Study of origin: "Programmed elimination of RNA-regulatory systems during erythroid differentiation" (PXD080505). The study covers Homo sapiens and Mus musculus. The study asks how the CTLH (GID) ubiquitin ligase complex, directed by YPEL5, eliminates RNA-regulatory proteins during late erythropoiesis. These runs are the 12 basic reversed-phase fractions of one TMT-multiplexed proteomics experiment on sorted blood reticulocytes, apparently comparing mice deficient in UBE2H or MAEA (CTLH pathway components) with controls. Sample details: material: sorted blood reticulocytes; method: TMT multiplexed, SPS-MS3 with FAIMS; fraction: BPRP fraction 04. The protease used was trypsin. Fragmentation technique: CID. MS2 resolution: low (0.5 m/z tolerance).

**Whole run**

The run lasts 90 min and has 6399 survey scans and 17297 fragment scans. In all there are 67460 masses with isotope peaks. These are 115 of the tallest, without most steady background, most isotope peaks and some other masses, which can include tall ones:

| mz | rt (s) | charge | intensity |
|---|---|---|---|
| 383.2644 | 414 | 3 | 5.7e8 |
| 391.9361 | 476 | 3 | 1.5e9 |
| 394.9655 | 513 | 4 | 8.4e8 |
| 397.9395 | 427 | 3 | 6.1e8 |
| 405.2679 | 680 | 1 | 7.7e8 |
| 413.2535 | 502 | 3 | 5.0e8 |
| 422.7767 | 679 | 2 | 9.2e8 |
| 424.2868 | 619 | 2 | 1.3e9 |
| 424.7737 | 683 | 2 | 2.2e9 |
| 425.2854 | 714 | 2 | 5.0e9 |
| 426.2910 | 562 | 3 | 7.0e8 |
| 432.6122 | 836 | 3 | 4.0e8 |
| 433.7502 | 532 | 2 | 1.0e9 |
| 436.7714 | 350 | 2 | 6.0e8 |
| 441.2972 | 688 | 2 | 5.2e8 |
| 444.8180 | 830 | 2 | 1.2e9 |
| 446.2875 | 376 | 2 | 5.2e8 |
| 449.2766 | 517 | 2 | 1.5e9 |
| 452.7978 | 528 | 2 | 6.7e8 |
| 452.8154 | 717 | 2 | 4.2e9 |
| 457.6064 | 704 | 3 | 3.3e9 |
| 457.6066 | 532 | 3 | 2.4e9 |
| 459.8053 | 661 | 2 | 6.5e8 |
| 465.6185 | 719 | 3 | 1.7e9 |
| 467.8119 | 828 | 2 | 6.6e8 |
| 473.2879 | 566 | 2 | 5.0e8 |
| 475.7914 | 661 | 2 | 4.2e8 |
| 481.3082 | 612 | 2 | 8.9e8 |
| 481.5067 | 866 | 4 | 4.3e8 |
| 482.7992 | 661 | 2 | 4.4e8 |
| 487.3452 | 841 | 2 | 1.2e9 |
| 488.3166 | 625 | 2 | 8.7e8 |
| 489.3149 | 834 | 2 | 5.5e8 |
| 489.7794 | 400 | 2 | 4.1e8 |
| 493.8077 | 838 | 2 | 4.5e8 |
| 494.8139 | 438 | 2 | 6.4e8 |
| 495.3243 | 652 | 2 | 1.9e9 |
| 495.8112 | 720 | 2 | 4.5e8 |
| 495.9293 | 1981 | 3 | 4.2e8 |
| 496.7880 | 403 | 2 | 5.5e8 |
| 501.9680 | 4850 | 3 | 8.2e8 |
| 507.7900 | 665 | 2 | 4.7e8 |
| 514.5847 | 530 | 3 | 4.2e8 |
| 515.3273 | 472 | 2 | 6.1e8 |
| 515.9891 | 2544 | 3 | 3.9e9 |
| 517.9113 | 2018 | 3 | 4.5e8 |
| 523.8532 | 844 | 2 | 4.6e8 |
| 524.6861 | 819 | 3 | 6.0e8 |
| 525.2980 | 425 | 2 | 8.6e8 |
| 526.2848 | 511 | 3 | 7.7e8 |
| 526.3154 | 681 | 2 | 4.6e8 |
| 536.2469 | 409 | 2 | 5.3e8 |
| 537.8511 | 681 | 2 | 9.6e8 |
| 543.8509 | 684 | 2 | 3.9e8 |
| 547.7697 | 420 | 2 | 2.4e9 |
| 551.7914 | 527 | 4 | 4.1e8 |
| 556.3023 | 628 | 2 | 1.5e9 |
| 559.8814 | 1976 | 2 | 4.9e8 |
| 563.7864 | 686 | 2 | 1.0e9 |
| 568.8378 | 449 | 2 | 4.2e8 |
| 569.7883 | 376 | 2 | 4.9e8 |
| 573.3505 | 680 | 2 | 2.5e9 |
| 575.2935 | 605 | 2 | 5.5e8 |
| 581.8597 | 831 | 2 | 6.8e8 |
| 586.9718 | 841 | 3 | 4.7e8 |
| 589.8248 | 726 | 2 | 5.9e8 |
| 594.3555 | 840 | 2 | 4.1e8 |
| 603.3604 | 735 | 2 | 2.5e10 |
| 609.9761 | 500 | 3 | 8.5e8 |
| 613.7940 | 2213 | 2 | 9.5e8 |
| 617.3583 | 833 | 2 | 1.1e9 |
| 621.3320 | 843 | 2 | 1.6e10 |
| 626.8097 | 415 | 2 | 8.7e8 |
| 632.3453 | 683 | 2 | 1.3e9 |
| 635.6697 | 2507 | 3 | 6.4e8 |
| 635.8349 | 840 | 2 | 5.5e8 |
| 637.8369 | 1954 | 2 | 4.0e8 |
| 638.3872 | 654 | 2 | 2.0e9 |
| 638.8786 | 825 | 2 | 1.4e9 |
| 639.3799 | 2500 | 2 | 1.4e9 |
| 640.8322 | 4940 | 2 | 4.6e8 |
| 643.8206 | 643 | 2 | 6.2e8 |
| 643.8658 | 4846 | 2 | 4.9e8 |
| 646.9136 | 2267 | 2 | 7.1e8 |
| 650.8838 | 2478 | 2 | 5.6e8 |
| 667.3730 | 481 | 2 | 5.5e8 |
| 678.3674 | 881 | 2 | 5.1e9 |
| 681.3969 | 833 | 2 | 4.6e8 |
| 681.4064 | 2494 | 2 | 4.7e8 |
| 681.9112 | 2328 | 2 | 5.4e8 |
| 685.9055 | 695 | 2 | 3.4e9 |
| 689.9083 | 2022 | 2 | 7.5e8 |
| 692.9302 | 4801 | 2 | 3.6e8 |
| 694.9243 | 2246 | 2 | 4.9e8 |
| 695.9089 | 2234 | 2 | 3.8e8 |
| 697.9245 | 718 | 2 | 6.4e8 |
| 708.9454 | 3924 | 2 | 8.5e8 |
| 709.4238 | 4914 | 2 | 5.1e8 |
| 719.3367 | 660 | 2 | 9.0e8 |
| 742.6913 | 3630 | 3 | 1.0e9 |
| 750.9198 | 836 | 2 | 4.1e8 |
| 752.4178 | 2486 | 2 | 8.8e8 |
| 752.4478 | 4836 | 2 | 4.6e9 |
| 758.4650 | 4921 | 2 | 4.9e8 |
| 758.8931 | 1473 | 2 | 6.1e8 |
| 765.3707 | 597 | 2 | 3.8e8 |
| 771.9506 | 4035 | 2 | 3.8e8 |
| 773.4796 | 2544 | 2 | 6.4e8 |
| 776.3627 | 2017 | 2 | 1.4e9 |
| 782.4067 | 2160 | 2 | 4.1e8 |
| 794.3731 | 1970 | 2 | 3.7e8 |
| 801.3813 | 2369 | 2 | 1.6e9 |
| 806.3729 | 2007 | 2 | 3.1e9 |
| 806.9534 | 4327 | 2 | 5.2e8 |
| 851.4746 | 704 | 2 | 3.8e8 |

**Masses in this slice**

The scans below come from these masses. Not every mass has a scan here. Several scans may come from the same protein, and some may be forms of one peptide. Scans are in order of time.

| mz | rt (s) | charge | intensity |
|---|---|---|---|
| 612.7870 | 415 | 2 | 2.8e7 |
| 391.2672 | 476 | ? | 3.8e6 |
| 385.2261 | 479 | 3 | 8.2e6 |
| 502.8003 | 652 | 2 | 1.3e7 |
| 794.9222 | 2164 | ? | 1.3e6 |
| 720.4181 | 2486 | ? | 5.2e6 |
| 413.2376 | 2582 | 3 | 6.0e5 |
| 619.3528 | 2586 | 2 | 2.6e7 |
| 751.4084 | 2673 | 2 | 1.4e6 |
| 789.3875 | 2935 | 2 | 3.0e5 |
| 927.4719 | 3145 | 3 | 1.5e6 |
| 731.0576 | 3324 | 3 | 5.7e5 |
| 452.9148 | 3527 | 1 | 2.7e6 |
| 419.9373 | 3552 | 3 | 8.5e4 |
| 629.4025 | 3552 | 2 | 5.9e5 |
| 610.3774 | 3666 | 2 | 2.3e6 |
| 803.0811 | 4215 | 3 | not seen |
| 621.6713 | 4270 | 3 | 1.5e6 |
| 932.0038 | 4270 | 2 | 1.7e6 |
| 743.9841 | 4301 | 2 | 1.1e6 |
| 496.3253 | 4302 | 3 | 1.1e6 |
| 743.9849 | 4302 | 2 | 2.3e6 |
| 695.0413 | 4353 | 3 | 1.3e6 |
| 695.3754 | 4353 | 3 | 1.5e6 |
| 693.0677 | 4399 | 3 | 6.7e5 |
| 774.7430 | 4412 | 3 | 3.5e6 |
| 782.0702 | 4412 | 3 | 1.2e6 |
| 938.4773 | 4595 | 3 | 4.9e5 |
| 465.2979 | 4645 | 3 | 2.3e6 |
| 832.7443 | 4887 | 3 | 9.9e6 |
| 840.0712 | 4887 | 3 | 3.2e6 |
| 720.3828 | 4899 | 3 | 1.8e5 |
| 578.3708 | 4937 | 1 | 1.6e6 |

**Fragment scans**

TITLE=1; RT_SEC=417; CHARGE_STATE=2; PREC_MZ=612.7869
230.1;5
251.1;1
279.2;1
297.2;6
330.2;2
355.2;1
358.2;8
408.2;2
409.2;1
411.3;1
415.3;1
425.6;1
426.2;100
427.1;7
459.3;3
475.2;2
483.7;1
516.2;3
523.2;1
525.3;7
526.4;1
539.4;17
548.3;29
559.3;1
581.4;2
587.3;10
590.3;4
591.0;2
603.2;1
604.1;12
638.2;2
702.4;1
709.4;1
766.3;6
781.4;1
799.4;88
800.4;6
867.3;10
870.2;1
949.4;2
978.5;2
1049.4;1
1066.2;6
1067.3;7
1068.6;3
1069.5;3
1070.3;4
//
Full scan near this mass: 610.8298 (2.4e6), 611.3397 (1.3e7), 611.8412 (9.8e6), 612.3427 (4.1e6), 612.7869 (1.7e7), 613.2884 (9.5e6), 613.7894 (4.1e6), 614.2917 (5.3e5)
Peak identities:
426.2,y4+
638.2,y6+ +PD
766.3,y8+ +GA
867.3,y9+ +T
358.2,b1+ +(+229.16)-Q
459.3,b2+ +T
516.2,b3+ +G
587.3,b4+ +A
799.4,b6+ +PD
604.1,precursor-H2O++
427.1,y4+ isotope
800.4,b6+ isotope
Proposed sequence: (+229.16)-QTGAPDAGQE + a sodium ion in place of a proton (+21.982 Da) (site open)
Conf.: 90%
Other candidates: none

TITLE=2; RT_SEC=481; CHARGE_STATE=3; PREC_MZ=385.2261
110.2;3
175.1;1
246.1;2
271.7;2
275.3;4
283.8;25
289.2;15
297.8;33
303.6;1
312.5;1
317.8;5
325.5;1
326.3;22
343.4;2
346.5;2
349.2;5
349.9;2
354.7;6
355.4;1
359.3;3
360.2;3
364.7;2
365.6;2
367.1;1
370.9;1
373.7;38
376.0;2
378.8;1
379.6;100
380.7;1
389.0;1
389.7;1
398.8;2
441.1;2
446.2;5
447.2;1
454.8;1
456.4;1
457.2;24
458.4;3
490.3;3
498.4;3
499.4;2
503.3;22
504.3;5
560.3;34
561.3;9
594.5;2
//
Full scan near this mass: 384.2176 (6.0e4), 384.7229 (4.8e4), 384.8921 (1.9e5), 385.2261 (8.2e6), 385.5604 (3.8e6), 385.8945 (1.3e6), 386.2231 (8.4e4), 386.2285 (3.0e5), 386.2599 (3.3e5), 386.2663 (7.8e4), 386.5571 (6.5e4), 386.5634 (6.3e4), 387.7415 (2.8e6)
Peak identities:
359.3,y3+ +LAR
503.3,y5+ +GS
560.3,y6+ +G
349.2,y7++ +H
457.2,b2+ +(+229.16)-IN
297.8,b3++ +H
326.3,b4++ +G
354.7,b5++ +G
490.3,b8++ +SLA
458.4,b2+ isotope
504.3,y5+ isotope
561.3,y6+ isotope
Proposed sequence: (+229.16)-INHGGSLAR
Conf.: 99%
Other candidates: none

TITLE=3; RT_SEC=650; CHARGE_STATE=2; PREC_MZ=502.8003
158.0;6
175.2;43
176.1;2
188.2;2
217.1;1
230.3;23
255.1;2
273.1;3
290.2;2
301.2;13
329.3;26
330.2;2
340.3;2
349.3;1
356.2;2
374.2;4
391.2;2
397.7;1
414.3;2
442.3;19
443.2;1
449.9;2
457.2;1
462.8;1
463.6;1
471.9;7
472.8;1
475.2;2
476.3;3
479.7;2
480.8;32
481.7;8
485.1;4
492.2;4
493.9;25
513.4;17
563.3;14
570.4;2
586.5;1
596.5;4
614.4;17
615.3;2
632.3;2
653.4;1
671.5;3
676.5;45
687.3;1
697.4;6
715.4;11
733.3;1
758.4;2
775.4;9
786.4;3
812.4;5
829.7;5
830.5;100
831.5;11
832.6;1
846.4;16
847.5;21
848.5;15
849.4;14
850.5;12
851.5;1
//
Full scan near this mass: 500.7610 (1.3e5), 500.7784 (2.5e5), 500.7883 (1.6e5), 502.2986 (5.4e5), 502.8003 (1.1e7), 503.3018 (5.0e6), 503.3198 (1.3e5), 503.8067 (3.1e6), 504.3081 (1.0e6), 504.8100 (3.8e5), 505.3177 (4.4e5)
Peak identities:
175.2,y1+ +R
492.2,y4+ +TTD
563.3,y5+ +A
676.5,y6+ +L
329.3,b1+ +(+229.16)-V
442.3,b2+ +L
513.4,b3+ +A
614.4,b4+ +T
715.4,b5+ +T
830.5,b6+ +D
374.2,y3-NH3+
475.2,y4-NH3+
596.5,b4-H2O+
697.4,b5-H2O+
812.4,b6-H2O+
301.2,a1+
493.9,precursor-H2O++
443.2,b2+ isotope
615.3,b4+ isotope
831.5,b6+ isotope
Proposed sequence: (+229.16)-VLATTDR
Conf.: 99%
Other candidates: none

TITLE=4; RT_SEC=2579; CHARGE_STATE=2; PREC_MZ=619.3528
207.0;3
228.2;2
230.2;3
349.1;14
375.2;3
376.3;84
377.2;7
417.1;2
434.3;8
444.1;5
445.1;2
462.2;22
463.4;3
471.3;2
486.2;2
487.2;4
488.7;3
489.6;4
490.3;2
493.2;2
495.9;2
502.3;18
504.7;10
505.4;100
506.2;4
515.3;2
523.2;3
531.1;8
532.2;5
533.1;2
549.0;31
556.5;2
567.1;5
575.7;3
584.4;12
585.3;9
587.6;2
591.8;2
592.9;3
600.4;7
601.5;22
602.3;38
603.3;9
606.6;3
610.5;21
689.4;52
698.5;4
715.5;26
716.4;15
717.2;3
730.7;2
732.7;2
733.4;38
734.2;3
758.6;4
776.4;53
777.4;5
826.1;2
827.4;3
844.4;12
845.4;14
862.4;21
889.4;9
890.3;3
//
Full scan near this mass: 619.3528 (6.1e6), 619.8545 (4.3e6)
Peak identities:
376.3,y1+ +K(+229.16)
505.4,y2+ +E
689.4,y4+ +AL
776.4,y5+ +S
889.4,y6+ +L
502.3,y7++ +N
349.1,b3+ +SFN
462.2,b4+ +L
733.4,b7+ +SAL
862.4,b8+ +E
487.2,y2-H2O+
600.4,y3-H2O+
444.1,b4-H2O+
531.1,b5-H2O+
602.3,b6-H2O+
844.4,b8-H2O+
845.4,b8-NH3+
207.0,a2+
610.5,precursor-H2O++
377.2,y1+ isotope
463.4,b4+ isotope
506.2,y2+ isotope
603.3,b6-H2O+ isotope
734.2,b7+ isotope
777.4,y5+ isotope
890.3,y6+ isotope
Proposed sequence: SFNLSALEK(+229.16)
Conf.: 99%
Other candidates: none

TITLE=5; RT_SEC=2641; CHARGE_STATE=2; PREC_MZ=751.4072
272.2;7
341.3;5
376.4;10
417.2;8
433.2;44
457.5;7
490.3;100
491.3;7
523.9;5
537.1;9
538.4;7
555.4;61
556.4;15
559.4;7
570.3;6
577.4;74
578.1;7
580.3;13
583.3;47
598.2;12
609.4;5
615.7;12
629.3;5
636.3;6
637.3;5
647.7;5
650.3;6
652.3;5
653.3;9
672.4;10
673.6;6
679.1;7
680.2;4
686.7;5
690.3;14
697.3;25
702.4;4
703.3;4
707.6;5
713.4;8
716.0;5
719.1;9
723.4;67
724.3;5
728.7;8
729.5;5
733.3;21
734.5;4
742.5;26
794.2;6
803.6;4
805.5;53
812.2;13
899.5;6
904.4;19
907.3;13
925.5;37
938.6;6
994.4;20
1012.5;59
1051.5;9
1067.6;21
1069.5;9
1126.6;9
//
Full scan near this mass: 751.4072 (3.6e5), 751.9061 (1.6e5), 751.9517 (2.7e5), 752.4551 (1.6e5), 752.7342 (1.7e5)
Peak identities:
376.4,y1+ +K(+229.16)
433.2,y2+ +G
490.3,y3+ +G
577.4,y4+ +S
690.3,y5+ +L
805.5,y6+ +D
904.4,y7+ +V
1067.6,y8+ +Y
615.7,y9++ +Y
272.2,b3+ +SAL
598.2,b5+ +YY
697.3,b6+ +V
812.2,b7+ +D
925.5,b8+ +L
1012.5,b9+ +S
1069.5,b10+ +G
1126.6,b11+ +G
559.4,y4-H2O+
417.2,b4-H2O+
580.3,b5-H2O+
907.3,b8-H2O+
994.4,b9-H2O+
1051.5,b10-H2O+
570.3,a5+
672.4,y5-H2O+ or y10++
742.5,precursor-H2O++
491.3,y3+ isotope
Proposed sequence: SALYYVDLSGGK(+229.16)
Conf.: 99%
Other candidates: none

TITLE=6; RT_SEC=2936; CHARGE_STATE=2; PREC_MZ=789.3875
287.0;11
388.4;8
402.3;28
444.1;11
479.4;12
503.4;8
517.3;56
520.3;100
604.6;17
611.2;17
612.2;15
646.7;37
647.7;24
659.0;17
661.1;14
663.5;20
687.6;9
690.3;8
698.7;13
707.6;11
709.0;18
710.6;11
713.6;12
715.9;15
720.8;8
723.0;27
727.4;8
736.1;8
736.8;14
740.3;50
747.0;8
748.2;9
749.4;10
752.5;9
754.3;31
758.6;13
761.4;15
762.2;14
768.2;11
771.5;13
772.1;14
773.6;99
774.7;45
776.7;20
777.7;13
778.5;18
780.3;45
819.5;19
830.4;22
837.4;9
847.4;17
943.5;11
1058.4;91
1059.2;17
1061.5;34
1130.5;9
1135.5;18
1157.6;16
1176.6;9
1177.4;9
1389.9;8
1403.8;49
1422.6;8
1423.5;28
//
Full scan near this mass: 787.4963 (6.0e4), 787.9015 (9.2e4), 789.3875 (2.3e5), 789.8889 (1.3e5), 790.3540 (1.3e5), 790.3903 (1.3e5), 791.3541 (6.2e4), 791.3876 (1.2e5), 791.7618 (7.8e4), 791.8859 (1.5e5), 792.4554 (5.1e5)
Peak identities:
520.3,y4+
748.2,y6+ +ID
819.5,y7+ +A
1061.5,y9+ +EL
1176.6,y10+ +D
646.7,y11++ +D
287.0,b1+ +(+229.16)-G
402.3,b2+ +D
517.3,b3+ +D
830.4,b6+ +ELA
943.5,b7+ +I
1058.4,b8+ +D
1157.6,b9+ +V
1403.8,b11+ +MD
780.3,precursor-H2O++
Proposed sequence: (+229.16)-GDDELAIDVMDR
Conf.: 99%
Other candidates: none

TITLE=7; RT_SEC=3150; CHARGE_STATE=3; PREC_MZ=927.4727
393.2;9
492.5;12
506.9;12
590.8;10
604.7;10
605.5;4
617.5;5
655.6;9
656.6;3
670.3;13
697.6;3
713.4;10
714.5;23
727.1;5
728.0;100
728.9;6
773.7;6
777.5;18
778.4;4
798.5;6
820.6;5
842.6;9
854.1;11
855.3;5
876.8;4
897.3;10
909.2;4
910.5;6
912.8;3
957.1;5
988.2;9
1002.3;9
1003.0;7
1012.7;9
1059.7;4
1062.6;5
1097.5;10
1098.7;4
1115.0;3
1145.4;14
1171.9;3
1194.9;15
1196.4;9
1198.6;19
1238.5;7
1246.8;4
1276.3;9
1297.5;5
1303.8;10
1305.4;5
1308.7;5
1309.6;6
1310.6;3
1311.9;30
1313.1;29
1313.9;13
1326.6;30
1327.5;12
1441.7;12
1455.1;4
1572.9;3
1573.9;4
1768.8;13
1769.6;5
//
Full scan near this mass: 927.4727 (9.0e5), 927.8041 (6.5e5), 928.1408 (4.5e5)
Peak identities:
777.5,y6+
1097.5,y8+ +C(+57.02)C(+57.02)
1198.6,y9+ +T
1326.6,y10+ +Q
1441.7,y11+ +D
1768.8,y14+ +PVM
1145.4,y16++ +YK(+229.16)
1194.9,y17++ +V
393.2,b1+ +(+229.16)-Y
492.5,b2+ +V
1012.7,b4+ +YK(+229.16)
506.9,b4++
728.0,b8++
842.6,b10++ +QT
1002.3,b12++ +C(+57.02)C(+57.02)
1115.0,b14++ +PQ
1196.4,b15++ +Y
1303.8,b17++ +TI
590.8,y9-H2O++
1308.7,y10-H2O+
1309.6,y10-NH3+
1311.9,a7+
778.4,y6+ isotope
1310.6,y10-NH3+ isotope
1327.5,y10+ isotope
1769.6,y14+ isotope
Proposed sequence: (+229.16)-YVYK(+229.16)PVMDQTC(+57.02)C(+57.02)PQYTIR
Conf.: 99%
Other candidates: none

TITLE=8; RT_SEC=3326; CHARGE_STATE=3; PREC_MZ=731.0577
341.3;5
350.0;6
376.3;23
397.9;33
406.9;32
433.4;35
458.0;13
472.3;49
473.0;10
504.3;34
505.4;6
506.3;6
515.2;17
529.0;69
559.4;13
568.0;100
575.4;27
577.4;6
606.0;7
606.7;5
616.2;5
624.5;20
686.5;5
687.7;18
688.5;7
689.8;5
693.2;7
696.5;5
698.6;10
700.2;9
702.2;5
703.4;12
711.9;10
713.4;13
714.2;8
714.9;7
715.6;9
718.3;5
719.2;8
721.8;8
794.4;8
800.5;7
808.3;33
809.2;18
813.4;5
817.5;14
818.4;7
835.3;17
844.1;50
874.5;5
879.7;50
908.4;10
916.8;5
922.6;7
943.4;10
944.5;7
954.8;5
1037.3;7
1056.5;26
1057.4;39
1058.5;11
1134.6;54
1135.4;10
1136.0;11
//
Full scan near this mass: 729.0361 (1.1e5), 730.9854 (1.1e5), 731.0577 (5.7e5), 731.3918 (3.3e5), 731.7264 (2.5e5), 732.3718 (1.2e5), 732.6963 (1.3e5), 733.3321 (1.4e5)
Peak identities:
376.3,y1+ +K(+229.16)
433.4,y2+ +G
504.3,y3+ +A
575.4,y4+ +A
703.4,y5+ +Q
817.5,y6+ +N
1134.6,y9+ +PGY
568.0,y9++
624.5,y10++ +L
689.8,y11++ +M
406.9,b6++
943.4,b7+ +M
472.3,b7++
1056.5,b8+ +L
529.0,b8++
577.4,b9++ +P
606.0,b10++ +G
687.7,b11++ +Y
808.3,b13++ +NQ
844.1,b14++ +A
879.7,b15++ +A
908.4,b16++ +G
686.5,y5-NH3+
800.5,y6-NH3+
794.4,b6-H2O+
505.4,y3+ isotope
818.4,y6+ isotope
944.5,b7+ isotope
Proposed sequence: (+229.16)-GGHMSLMLPGYNQAAGK(+229.16) with an M+1 precursor
Conf.: 99%
Other candidates: none

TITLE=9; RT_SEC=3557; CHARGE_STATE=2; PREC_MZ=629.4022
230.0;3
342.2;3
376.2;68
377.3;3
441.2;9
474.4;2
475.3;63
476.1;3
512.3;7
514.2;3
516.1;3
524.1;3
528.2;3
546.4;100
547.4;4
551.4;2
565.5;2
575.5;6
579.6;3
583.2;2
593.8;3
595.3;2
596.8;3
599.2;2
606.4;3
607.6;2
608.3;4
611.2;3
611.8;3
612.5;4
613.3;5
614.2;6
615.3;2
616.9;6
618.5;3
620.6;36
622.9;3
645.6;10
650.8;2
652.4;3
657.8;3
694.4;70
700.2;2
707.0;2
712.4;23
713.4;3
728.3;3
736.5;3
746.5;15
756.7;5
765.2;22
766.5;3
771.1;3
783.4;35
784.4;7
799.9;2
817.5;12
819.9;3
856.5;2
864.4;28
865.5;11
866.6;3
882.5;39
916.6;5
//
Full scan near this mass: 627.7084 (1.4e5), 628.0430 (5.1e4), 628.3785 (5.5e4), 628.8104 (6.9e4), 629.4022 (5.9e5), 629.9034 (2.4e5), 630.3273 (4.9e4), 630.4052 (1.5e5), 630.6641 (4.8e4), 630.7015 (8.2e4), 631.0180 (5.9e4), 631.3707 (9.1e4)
Peak identities:
376.2,y1+ +K(+229.16)
475.3,y2+ +V
546.4,y3+ +A
645.6,y4+ +V
746.5,y5+ +T
817.5,y6+ +A
916.6,y7+ +V
342.2,b3+ +DLI
441.2,b4+ +V
512.3,b5+ +A
613.3,b6+ +T
712.4,b7+ +V
783.4,b8+ +A
882.5,b9+ +V
595.3,b6-H2O+
694.4,b7-H2O+
864.4,b9-H2O+
620.6,precursor-H2O++
377.3,y1+ isotope
547.4,y3+ isotope
713.4,b7+ isotope
784.4,b8+ isotope
865.5,b9-H2O+ isotope
Proposed sequence: DLIVATVAVK(+229.16)
Conf.: 99%
Other candidates: none

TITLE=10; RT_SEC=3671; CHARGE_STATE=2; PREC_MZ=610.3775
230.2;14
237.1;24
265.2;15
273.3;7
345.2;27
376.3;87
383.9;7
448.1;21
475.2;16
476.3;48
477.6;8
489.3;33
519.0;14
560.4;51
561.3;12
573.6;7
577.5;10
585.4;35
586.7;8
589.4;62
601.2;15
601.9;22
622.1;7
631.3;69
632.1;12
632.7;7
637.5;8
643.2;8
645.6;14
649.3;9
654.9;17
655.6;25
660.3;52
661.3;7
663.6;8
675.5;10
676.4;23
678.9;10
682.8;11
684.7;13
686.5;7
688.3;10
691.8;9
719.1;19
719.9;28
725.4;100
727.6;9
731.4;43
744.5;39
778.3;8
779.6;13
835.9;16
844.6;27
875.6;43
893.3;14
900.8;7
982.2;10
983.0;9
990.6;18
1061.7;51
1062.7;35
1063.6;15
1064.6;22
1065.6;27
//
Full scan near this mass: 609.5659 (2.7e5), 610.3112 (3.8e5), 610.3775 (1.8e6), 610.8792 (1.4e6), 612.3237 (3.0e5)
Peak identities:
376.3,y1+ +K(+229.16)
489.3,y2+ +L
560.4,y3+ +A
631.3,y4+ +A
744.5,y5+ +L
875.6,y6+ +M
345.2,b1+ +(+229.16)-D
476.3,b2+ +M
589.4,b3+ +L
660.3,b4+ +A
731.4,b5+ +A
661.3,b4+ isotope
Proposed sequence: (+229.16)-DMLAALK(+229.16)
Conf.: 99%
Other candidates: none

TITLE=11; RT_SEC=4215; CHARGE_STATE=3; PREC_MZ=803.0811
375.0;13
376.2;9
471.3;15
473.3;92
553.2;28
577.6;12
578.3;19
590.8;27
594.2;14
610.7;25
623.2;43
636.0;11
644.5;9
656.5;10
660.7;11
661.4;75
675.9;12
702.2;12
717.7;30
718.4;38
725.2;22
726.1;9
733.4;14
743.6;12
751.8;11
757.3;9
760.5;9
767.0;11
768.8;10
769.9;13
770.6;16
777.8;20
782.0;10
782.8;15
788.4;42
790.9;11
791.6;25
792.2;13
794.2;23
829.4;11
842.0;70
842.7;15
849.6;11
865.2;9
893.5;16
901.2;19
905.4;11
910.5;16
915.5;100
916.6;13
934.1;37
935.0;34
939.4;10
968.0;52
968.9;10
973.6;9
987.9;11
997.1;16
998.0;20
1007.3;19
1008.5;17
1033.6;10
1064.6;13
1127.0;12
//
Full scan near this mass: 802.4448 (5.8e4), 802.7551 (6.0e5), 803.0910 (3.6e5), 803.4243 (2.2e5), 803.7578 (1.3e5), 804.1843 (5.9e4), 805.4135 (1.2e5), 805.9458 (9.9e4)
Peak identities:
473.3,y2+ +PK(+229.16)
661.4,y7++
718.4,y8++ +I
791.6,y9++ +F
842.0,y10++ +T
915.5,y11++ +F
997.1,y12++ +Y
578.3,b5+
725.2,b6+ +F
594.2,b10++
910.5,b13++ +DC(+57.02)K(+229.16)
968.0,b14++ +D
726.1,b6+ isotope
Proposed sequence: IGDEYFTFITDC(+57.02)K(+229.16)DPK(+229.16)
Conf.: 99%
Other candidates: none

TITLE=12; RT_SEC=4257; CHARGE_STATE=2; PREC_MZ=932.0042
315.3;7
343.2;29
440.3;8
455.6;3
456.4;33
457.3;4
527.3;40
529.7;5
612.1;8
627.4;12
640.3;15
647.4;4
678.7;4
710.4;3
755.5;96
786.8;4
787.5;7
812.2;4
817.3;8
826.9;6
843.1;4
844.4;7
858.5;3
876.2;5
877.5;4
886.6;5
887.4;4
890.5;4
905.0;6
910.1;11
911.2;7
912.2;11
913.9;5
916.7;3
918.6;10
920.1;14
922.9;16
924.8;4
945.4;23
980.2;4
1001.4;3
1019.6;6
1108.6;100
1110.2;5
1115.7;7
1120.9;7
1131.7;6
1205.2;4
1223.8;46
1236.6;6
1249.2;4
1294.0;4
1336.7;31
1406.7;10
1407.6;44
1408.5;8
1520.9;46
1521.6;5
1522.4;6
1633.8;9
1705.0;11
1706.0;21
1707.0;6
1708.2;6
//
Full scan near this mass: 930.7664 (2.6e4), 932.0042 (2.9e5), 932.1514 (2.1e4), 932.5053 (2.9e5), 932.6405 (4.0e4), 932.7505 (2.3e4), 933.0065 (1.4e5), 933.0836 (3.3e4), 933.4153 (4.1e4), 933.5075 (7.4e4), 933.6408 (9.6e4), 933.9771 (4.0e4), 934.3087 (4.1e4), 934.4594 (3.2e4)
Peak identities:
457.3,y4+
627.4,y6+ +GI
787.5,y7+ +C(+57.02)
844.4,y8+ +G
945.4,y9+ +T
1108.6,y10+ +Y
1336.7,y12+ +ID
1407.6,y13+ +A
456.4,b2+ +(+229.16)-LL
527.3,b3+ +A
640.3,b4+ +I
755.5,b5+ +D
918.6,b6+ +Y
1019.6,b7+ +T
1236.6,b9+ +GC(+57.02)
1406.7,b11+ +GI
440.3,y4-NH3+
315.3,a1+
890.5,a6+
343.2,y3+ or b1+
1520.9,y14+ or b12+
922.9,precursor-H2O++
1408.5,y13+ isotope
Proposed sequence: (+229.16)-LLAIDYTGC(+57.02)GINPAR
Conf.: 99%
Other candidates: none

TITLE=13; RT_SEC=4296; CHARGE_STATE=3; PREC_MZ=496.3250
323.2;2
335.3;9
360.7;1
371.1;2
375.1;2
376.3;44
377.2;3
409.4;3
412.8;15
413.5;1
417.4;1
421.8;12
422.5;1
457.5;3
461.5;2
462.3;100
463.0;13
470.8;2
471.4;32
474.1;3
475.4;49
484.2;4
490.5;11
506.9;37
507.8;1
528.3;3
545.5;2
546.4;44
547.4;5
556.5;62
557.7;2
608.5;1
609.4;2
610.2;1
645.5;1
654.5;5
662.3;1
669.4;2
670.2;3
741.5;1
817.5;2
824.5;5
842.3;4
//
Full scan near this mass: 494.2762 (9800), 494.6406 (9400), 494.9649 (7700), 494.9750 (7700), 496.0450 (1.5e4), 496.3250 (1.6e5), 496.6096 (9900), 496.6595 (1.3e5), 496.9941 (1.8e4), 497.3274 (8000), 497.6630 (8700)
Compared with scan 9, the neutral mass is about 229.16 Da heavier. Recurring here: scan 9's y1+, y2+, y3+ and y6+. Moved by the same mass: scan 9's b4+ to 670.2, b6+ to 842.3.
Peak identities:
376.3,y1+ +K(+229.16)
475.4,y2+ +V
546.4,y3+ +A
817.5,y6+ +ATV
409.4,y6++
670.2,b4+
842.3,b6+ +AT
421.8,b6++
471.4,b7++ +V
506.9,b8++ +A
556.5,b9++ +V
528.3,y3-H2O+
824.5,b6-H2O+
412.8,b6-H2O++
462.3,b7-H2O++
490.5,precursor-H2O+++
377.2,y1+ isotope
Proposed sequence: (+229.16)-DLIVATVAVK(+229.16)
Conf.: 99%
Other candidates: none

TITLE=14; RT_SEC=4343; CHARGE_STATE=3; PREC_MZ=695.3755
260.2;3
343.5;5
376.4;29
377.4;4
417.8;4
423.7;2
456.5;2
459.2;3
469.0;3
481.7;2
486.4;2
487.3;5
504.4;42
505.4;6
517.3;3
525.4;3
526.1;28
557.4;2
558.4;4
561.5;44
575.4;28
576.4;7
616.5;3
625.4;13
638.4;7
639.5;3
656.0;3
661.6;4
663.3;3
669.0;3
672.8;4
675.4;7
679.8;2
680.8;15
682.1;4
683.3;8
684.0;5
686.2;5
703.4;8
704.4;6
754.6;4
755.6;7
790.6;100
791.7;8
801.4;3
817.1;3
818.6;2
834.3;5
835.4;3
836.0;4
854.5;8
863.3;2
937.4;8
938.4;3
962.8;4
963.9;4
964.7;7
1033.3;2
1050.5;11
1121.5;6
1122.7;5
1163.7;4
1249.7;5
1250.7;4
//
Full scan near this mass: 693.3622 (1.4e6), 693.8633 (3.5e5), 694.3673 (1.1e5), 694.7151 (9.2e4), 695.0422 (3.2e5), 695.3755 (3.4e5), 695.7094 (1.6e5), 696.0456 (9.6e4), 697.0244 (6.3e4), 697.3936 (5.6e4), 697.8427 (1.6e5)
Peak identities:
376.4,y1+ +K(+229.16)
504.4,y2+ +Q
575.4,y3+ +A
703.4,y4+ +Q
937.4,b6+
1050.5,b7+ +L
526.1,b7++
1121.5,b8+ +A
561.5,b8++
1249.7,b9+ +Q
625.4,b9++
790.6,b12++ +MQA
854.5,b13++ +Q
557.4,y3-H2O+
377.4,y1+ isotope
505.4,y2+ isotope
576.4,y3+ isotope
938.4,b6+ isotope
1122.7,b8+ isotope
1250.7,b9+ isotope
Proposed sequence: (+229.16)-LGTEC(+57.02)FLAQMQAQK(+229.16) with an M+1 precursor
Conf.: 99%
Other candidates: none

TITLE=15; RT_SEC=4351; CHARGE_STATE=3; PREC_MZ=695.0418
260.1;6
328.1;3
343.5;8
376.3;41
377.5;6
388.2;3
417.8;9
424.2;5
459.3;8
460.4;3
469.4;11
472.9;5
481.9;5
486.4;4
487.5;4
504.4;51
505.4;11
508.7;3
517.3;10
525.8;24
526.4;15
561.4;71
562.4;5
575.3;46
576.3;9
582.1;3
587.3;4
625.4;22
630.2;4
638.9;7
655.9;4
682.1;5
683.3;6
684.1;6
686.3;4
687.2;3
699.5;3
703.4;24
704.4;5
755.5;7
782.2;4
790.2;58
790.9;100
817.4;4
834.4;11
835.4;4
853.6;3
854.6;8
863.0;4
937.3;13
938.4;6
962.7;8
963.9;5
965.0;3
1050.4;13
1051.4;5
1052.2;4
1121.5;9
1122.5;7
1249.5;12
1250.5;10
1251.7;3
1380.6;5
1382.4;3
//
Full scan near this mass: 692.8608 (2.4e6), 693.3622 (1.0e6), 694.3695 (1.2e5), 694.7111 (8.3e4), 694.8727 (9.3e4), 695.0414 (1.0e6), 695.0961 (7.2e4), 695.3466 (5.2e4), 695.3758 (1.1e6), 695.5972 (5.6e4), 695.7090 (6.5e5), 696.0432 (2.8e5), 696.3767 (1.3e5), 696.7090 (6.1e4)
Peak identities:
376.3,y1+ +K(+229.16)
504.4,y2+ +Q
575.3,y3+ +A
703.4,y4+ +Q
834.4,y5+ +M
417.8,y5++
962.7,y6+ +Q
481.9,y6++
517.3,y7++ +A
630.2,b4+
937.3,b6+ +C(+57.02)F
469.4,b6++
1050.4,b7+ +L
525.8,b7++
1121.5,b8+ +A
561.4,b8++
1249.5,b9+ +Q
625.4,b9++
1380.6,b10+ +M
686.3,y4-NH3+
817.4,y5-NH3+
790.2,b5+ or b12++
377.5,y1+ isotope
505.4,y2+ isotope
576.3,y3+ isotope
704.4,y4+ isotope
835.4,y5+ isotope
938.4,b6+ isotope
963.9,y6+ isotope
1051.4,b7+ isotope
1122.5,b8+ isotope
1250.5,b9+ isotope
Proposed sequence: (+229.16)-LGTEC(+57.02)FLAQMQAQK(+229.16)
Conf.: 99%
Other candidates: none

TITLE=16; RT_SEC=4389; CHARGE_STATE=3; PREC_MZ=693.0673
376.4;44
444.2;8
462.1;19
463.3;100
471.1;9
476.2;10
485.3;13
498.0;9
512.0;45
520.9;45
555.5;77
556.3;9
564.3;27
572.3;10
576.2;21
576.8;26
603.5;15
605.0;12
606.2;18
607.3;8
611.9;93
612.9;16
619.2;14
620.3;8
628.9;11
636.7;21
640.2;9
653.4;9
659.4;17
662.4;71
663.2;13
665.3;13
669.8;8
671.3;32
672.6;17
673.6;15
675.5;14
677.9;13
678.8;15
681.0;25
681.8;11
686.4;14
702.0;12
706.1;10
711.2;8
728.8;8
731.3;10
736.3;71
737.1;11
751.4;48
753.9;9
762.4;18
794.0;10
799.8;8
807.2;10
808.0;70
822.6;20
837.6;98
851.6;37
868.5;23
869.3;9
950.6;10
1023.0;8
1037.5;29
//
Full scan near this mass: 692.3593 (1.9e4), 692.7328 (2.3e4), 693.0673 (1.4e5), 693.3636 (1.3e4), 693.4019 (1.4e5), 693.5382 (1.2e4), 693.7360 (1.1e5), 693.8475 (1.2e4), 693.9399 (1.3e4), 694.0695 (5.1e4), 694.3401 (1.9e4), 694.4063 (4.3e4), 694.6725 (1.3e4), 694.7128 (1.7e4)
Peak identities:
376.4,y1+ +K(+229.16)
463.3,y2+ +S
736.3,y4+ +C(+57.02)L
837.6,y5+ +T
950.6,y6+ +I
1037.5,y7+ +S
731.3,b5+
868.5,b6+ +H
485.3,b7++ +T
520.9,b8++ +A
564.3,b9++ +S
671.3,b11++ +IT
751.4,b12++ +C(+57.02)
808.0,b13++ +L
851.6,b14++ +S
611.9,b10-H2O++
662.4,b11-H2O++
799.8,b13-NH3++
Proposed sequence: (+229.16)-ALLFGHTASITC(+57.02)LSK(+229.16)
Conf.: 99%
Other candidates: none

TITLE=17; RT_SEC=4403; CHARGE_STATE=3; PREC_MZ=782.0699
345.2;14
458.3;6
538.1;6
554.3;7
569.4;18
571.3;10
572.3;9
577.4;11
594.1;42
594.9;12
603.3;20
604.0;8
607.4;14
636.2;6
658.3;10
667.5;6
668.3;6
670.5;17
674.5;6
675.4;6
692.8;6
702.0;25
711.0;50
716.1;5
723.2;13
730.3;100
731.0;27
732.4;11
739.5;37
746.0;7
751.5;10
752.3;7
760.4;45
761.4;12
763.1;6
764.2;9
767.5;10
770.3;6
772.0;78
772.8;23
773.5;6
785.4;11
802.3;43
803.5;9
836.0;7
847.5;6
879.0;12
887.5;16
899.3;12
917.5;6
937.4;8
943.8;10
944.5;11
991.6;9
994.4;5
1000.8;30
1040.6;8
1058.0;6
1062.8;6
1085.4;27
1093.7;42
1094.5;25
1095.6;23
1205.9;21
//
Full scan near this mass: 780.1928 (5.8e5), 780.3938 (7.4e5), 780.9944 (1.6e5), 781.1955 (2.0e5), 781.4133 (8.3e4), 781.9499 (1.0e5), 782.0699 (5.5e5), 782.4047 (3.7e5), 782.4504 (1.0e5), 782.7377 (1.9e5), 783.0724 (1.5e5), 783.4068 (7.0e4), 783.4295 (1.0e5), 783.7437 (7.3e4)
Peak identities:
674.5,y8+
802.3,y9+ +Q
1040.6,y11+ +TD(+21.98)
577.4,y12++ +I
723.2,y14++ +YE
887.5,y18++
943.8,y19++ +L
458.3,b2+ +(+229.16)-DL
571.3,b3+ +L
670.5,b4+ +V
1062.8,b8+
772.0,b12++
836.0,b13++ +Q
1085.4,b20++
785.4,y9-NH3+
763.1,b12-H2O++
345.2,y3+ or b1+
991.6,b18-H2O++ or y20-H2O++
1000.8,y20++ or b18++
803.5,y9+ isotope
Proposed sequence: (+229.16)-DLLVTGAYEITDQSGGAGGLR with a sodium ion in place of a proton (+21.982 Da); the site is not settled
Conf.: 90%
Other candidates: none

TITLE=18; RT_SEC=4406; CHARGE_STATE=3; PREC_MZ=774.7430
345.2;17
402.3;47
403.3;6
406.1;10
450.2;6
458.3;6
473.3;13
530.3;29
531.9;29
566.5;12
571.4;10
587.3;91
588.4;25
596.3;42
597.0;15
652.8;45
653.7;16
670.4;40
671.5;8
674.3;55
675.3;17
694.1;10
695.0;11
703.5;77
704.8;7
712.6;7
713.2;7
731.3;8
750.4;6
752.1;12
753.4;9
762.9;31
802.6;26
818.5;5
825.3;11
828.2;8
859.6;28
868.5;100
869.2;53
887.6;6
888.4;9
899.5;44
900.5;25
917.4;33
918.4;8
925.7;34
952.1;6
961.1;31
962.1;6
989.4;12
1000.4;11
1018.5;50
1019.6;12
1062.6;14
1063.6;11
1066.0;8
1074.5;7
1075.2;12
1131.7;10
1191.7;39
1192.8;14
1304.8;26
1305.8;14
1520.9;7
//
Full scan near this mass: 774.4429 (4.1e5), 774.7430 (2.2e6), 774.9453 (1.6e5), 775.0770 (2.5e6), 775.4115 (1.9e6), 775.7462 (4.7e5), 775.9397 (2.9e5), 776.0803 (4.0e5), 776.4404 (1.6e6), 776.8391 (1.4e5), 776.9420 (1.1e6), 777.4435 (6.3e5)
Relative to scan 17, the neutral mass is about 21.98 Da lighter. Recurring here: that scan's b2+, b3+, b4+, b8+, y8+ and y9+. Moved by the same mass, divided by the ion's charge: that scan's b13++ to 825.3, b20++ to 1074.5, y12++ to 566.5, y14++ to 712.6.
Peak identities:
402.3,y4+
473.3,y5+ +A
530.3,y6+ +G
587.3,y7+ +G
674.3,y8+ +S
802.6,y9+ +Q
917.4,y10+ +D
566.5,y12++ +IT
712.6,y14++ +YE
458.3,b2+ +(+229.16)-DL
571.4,b3+ +L
670.4,b4+ +V
899.5,b7+ +TGA
1062.6,b8+ +Y
531.9,b8++
1191.7,b9+ +E
596.3,b9++
1304.8,b10+ +I
652.8,b10++
703.5,b11++ +T
1520.9,b12+ +D
825.3,b13++ +Q
868.5,b14++ +S
925.7,b16++ +GG
961.1,b17++ +A
1074.5,b20++ +GGL
752.1,b12-H2O++
859.6,b14-H2O++
952.1,b17-H2O++
345.2,b1+ or y3+
989.4,b18++ or y20++
403.3,y4+ isotope
588.4,y7+ isotope
671.5,b4+ isotope
675.3,y8+ isotope
900.5,b7+ isotope
918.4,y10+ isotope
1063.6,b8+ isotope
1192.8,b9+ isotope
1305.8,b10+ isotope
Proposed sequence: (+229.16)-DLLVTGAYEITDQSGGAGGLR
Conf.: 99%
Other candidates: none

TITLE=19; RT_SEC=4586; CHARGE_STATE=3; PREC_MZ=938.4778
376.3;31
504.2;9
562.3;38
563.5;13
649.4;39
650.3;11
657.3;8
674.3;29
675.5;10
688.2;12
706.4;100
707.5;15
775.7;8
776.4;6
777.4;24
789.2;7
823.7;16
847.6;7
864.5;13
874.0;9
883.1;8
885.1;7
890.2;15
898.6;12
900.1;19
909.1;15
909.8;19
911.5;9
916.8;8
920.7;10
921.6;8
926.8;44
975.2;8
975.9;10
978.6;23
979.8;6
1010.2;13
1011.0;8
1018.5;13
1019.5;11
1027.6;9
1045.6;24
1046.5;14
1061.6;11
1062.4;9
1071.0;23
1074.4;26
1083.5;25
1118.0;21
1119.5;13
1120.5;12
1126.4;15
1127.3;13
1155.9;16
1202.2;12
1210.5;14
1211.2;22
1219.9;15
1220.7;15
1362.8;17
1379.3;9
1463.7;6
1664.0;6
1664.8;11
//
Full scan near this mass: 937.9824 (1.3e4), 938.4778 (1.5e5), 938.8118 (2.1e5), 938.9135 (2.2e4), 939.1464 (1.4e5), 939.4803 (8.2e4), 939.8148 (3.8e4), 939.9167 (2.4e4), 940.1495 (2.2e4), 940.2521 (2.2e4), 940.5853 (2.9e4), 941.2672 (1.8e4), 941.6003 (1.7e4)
Peak identities:
376.3,y1+ +K(+229.16)
562.3,y2+ +W
649.4,y3+ +S
706.4,y4+ +G
777.4,y5+ +A
864.5,y6+ +S
978.6,y8+ +GG
898.6,y17++
1071.0,y20++ +DTQ
1155.9,y22++ +AV
504.2,b4+
674.3,b6+ +AV
789.2,b7+ +D
1018.5,b9+ +TQ
1119.5,b10+ +T
1362.8,b13+ +GSV
1463.7,b14+ +T
1664.0,b16+ +SL
883.1,b17++ +T
1083.5,b23++
1126.4,b24++ +S
1061.6,y20-H2O++
657.3,b6-NH3+
874.0,b17-H2O++
1010.2,b21-H2O++
1045.6,b22-H2O++
1210.5,b25-H2O++
563.5,y2+ isotope
650.3,y3+ isotope
675.5,b6+ isotope
707.5,y4+ isotope
979.8,y8+ isotope
Proposed sequence: QDLFAVDTQTGSVTSLTAGGSAGSWK(+229.16)
Conf.: 99%
Other candidates: none

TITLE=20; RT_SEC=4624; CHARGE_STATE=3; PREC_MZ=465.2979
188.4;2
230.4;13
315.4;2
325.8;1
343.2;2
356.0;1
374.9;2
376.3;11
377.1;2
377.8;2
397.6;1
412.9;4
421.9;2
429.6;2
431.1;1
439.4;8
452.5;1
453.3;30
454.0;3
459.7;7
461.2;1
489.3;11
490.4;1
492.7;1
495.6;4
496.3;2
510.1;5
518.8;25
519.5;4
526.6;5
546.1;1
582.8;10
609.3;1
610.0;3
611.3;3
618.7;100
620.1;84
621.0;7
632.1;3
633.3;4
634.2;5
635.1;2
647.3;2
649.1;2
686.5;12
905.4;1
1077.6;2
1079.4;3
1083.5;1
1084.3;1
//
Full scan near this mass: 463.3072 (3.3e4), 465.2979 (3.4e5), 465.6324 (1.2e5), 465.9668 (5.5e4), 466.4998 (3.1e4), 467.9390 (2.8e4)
Peak identities:
376.3,y1+ +K(+229.16)
489.3,y2+ +L
412.9,y5++ +AIE(+21.98)
526.6,y7++ +IN
453.3,b6++
510.1,b7++ +L
315.4,a1+
377.1,y1+ isotope
490.4,y2+ isotope
Proposed sequence: (+229.16)-LINAIELK(+229.16) and a sodium ion in place of a proton (+21.982 Da), position not fixed by the fragments
Conf.: 40%
Other candidates: none

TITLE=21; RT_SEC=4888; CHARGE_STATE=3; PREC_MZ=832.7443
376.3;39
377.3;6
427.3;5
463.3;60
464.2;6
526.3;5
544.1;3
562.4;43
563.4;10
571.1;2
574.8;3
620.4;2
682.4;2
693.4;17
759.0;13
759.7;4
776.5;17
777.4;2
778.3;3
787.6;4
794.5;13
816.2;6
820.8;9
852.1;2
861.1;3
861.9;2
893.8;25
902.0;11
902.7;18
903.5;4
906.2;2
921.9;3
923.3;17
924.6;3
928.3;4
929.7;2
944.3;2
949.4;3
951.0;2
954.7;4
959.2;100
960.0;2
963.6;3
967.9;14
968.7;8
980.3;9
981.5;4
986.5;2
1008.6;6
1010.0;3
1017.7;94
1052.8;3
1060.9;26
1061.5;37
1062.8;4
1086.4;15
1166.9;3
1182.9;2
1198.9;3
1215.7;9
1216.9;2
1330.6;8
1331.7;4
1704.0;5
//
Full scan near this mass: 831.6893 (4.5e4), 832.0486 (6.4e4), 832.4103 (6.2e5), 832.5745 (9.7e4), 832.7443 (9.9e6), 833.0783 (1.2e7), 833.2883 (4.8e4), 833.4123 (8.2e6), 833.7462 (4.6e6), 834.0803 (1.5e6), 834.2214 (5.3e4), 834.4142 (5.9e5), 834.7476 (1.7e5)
Peak identities:
376.3,y1+ +K(+229.16)
463.3,y2+ +S
562.4,y3+ +V
693.4,y4+ +M
794.5,y5+ +T
980.3,y7+ +GE
861.1,y12++
1086.4,b7+
1215.7,b8+ +E
1330.6,b9+ +D
759.0,b10++ +W
902.7,b13++ +GET
967.9,b14++ +M
1017.7,b15++ +V
1060.9,b16++ +S
574.8,y8-H2O++
959.2,b14-H2O++
1008.6,b15-H2O++
776.5,b5+ or y5-H2O+
923.3,y6+ or b6+
377.3,y1+ isotope
464.2,y2+ isotope
563.4,y3+ isotope
1216.9,b8+ isotope
1331.7,b9+ isotope
Proposed sequence: (+229.16)-GDQFVFYEDWGETMVSK(+229.16)
Conf.: 99%
Other candidates: none

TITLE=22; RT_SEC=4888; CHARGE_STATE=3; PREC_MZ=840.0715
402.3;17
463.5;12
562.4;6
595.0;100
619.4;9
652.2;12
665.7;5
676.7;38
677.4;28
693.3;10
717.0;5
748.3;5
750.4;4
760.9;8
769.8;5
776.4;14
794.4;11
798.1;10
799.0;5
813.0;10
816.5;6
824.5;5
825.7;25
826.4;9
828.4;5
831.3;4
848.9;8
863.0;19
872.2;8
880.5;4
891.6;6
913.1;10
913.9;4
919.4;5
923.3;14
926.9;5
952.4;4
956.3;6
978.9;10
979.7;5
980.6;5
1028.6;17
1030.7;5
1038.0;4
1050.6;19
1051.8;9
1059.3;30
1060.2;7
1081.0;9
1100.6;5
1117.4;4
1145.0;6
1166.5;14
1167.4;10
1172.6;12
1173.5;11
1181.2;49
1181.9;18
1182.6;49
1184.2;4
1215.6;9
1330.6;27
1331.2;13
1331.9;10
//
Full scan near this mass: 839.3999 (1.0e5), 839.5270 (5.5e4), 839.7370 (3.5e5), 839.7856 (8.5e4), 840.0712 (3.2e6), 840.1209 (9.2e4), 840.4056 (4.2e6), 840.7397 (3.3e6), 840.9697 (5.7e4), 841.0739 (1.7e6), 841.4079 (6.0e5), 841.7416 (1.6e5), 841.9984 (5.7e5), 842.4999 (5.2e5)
Relative to scan 21, this peptide measures about 21.98 Da heavier. Shared peaks include scan 21's b8+, y2+, y3+, y4+, y5+ and y7+. Shifted by that mass, divided by the ion's charge: scan 21's b10++ to 769.8, b14++ to 978.9, b15++ to 1028.6, y12++ to 872.2.
Peak identities:
463.5,y2+ +SK(+229.16)
562.4,y3+ +V
693.3,y4+ +M
794.4,y5+ +T
980.6,y7+ +GE
1166.5,y8+ +W
652.2,y9++ +D(+21.98)
717.0,y10++ +E
872.2,y12++ +FY
1059.3,y15++ +QFV
402.3,b2+ +(+229.16)-GD
677.4,b4+ +QF
776.4,b5+ +V
1215.6,b8+ +FYE
676.7,b9++ +D(+21.98)
769.8,b10++ +W
978.9,b14++
1028.6,b15++ +V
760.9,b10-H2O++
798.1,b11++ or y11++
863.0,b12++ or y12-H2O++
923.3,b6+ or y6+
1167.4,y8+ isotope
Proposed sequence: (+229.16)-GDQFVFYEDWGETMVSK(+229.16) + a sodium ion in place of a proton (+21.982 Da) (site open)
Conf.: 90%
Other candidates: none

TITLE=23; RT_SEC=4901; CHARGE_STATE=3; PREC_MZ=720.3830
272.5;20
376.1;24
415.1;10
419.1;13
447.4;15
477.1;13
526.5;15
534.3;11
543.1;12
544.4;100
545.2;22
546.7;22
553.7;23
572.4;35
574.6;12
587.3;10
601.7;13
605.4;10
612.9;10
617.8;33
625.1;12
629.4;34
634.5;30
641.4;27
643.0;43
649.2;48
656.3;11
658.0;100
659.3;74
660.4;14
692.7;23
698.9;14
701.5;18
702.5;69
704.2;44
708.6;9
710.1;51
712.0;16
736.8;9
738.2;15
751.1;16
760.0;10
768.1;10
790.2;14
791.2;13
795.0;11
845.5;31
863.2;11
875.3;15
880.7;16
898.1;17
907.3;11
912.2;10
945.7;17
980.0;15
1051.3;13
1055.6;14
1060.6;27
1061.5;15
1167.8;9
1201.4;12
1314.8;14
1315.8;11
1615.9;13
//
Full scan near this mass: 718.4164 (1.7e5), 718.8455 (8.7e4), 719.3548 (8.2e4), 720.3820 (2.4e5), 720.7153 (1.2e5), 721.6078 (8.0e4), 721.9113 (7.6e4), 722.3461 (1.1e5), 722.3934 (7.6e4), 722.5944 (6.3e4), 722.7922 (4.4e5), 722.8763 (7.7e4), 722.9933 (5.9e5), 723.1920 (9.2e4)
Peak identities:
447.4,y2+ +AK(+229.16)
544.4,y3+ +P
659.3,y4+ +D
845.5,y5+ +W
617.8,y8++ +EFL
760.0,y11++ +NAV
880.7,y13++ +QL
641.4,b6+
1314.8,b12+
658.0,b12++
1615.9,b14+ +WD
526.5,y3-H2O+
751.1,b13++ or y11-H2O++
545.2,y3+ isotope
660.4,y4+ isotope
1315.8,b12+ isotope
Proposed sequence: TNPSQLNAVEFLWDPAK(+229.16)
Conf.: 99%
Other candidates: none

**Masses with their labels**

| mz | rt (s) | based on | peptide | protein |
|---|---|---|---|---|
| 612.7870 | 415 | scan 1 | (+229.16)-QTGAPDAGQE and a sodium ion in place of a proton (+21.982 Da), position not fixed by the fragments | Cct3 |
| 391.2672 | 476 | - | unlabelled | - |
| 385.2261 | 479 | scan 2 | (+229.16)-INHGGSLAR | Fryl |
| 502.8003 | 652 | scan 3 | (+229.16)-VLATTDR | Aqp1 |
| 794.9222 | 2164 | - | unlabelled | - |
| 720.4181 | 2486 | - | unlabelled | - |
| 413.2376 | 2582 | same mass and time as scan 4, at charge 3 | SFNLSALEK(+229.16) | Apeh |
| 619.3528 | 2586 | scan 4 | SFNLSALEK(+229.16) | Apeh |
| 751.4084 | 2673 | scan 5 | SALYYVDLSGGK(+229.16) | Apeh |
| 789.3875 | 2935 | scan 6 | (+229.16)-GDDELAIDVMDR | Fryl |
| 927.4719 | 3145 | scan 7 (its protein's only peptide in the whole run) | (+229.16)-YVYK(+229.16)PVMDQTC(+57.02)C(+57.02)PQYTIR | Ate1 (rests on one peptide) |
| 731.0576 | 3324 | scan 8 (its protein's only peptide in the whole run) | (+229.16)-GGHMSLMLPGYNQAAGK(+229.16) with an M+1 precursor | Wdr7 (rests on one peptide) |
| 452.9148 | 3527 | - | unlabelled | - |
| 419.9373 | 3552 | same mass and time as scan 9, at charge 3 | DLIVATVAVK(+229.16) | Atic |
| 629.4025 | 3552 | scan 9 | DLIVATVAVK(+229.16) | Atic |
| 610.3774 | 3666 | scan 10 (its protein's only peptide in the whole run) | (+229.16)-DMLAALK(+229.16) | Frmd4a (or a close relative) (rests on one peptide) |
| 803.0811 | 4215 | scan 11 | IGDEYFTFITDC(+57.02)K(+229.16)DPK(+229.16) | Cct3 |
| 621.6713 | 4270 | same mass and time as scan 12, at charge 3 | (+229.16)-LLAIDYTGC(+57.02)GINPAR | Aqp1 |
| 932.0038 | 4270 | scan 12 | (+229.16)-LLAIDYTGC(+57.02)GINPAR | Aqp1 |
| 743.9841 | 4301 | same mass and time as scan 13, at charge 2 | (+229.16)-DLIVATVAVK(+229.16) | Atic |
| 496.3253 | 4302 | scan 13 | (+229.16)-DLIVATVAVK(+229.16) | Atic |
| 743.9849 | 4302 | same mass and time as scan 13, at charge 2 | (+229.16)-DLIVATVAVK(+229.16) | Atic |
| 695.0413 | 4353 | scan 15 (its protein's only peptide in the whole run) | (+229.16)-LGTEC(+57.02)FLAQMQAQK(+229.16) | Zw10 (rests on one peptide) |
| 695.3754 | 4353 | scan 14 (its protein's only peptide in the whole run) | (+229.16)-LGTEC(+57.02)FLAQMQAQK(+229.16) with an M+1 precursor | Zw10 (rests on one peptide) |
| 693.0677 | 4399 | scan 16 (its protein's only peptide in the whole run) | (+229.16)-ALLFGHTASITC(+57.02)LSK(+229.16) | Wdr7 (rests on one peptide) |
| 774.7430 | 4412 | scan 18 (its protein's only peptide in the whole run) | (+229.16)-DLLVTGAYEITDQSGGAGGLR | Tmed10 (rests on one peptide) |
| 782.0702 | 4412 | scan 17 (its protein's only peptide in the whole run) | (+229.16)-DLLVTGAYEITDQSGGAGGLR with a sodium ion in place of a proton (+21.982 Da); the site is not settled | Tmed10 (rests on one peptide) |
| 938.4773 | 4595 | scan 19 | QDLFAVDTQTGSVTSLTAGGSAGSWK(+229.16) | Apeh |
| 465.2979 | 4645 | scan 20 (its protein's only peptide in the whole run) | (+229.16)-LINAIELK(+229.16), carrying a sodium ion in place of a proton (+21.982 Da) at an undetermined site (only a guess) | Mars1, if the peptide is right (rests on one peptide) |
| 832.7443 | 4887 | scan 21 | (+229.16)-GDQFVFYEDWGETMVSK(+229.16) | Apeh |
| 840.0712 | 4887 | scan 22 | (+229.16)-GDQFVFYEDWGETMVSK(+229.16) and a sodium ion in place of a proton (+21.982 Da), position not fixed by the fragments | Apeh |
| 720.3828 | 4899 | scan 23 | TNPSQLNAVEFLWDPAK(+229.16) | Ubp1 |
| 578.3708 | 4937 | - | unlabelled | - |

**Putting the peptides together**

- Scans 1 and 11: 2 peptides of T-complex protein 1 subunit gamma (Cct3, P80318). These scans cover residues 355-370 and 536-545 of its 545 residues.
- Scans 2 and 6: 2 peptides of FRY like transcription coactivator (Fryl, F8VQ05). These scans cover residues 725-736 and 1968-1976 of its 3007 residues.
- Scans 3 and 12: 2 peptides of Aquaporin-1 (Aqp1, Q02013). These scans cover residues 153-159 and 181-195 of its 269 residues.
- Scans 4, 5, 19, 21 and 22: 4 peptides of Acylamino-acid-releasing enzyme (Apeh, Q8R146). These scans cover residues 132-140, 203-219, 280-291 and 386-411 of its 732 residues.
- Scans 8 and 16: 2 peptides of WD repeat-containing protein 7 (Wdr7, Q920I9). These scans cover residues 58-72 and 841-857 of its 1489 residues.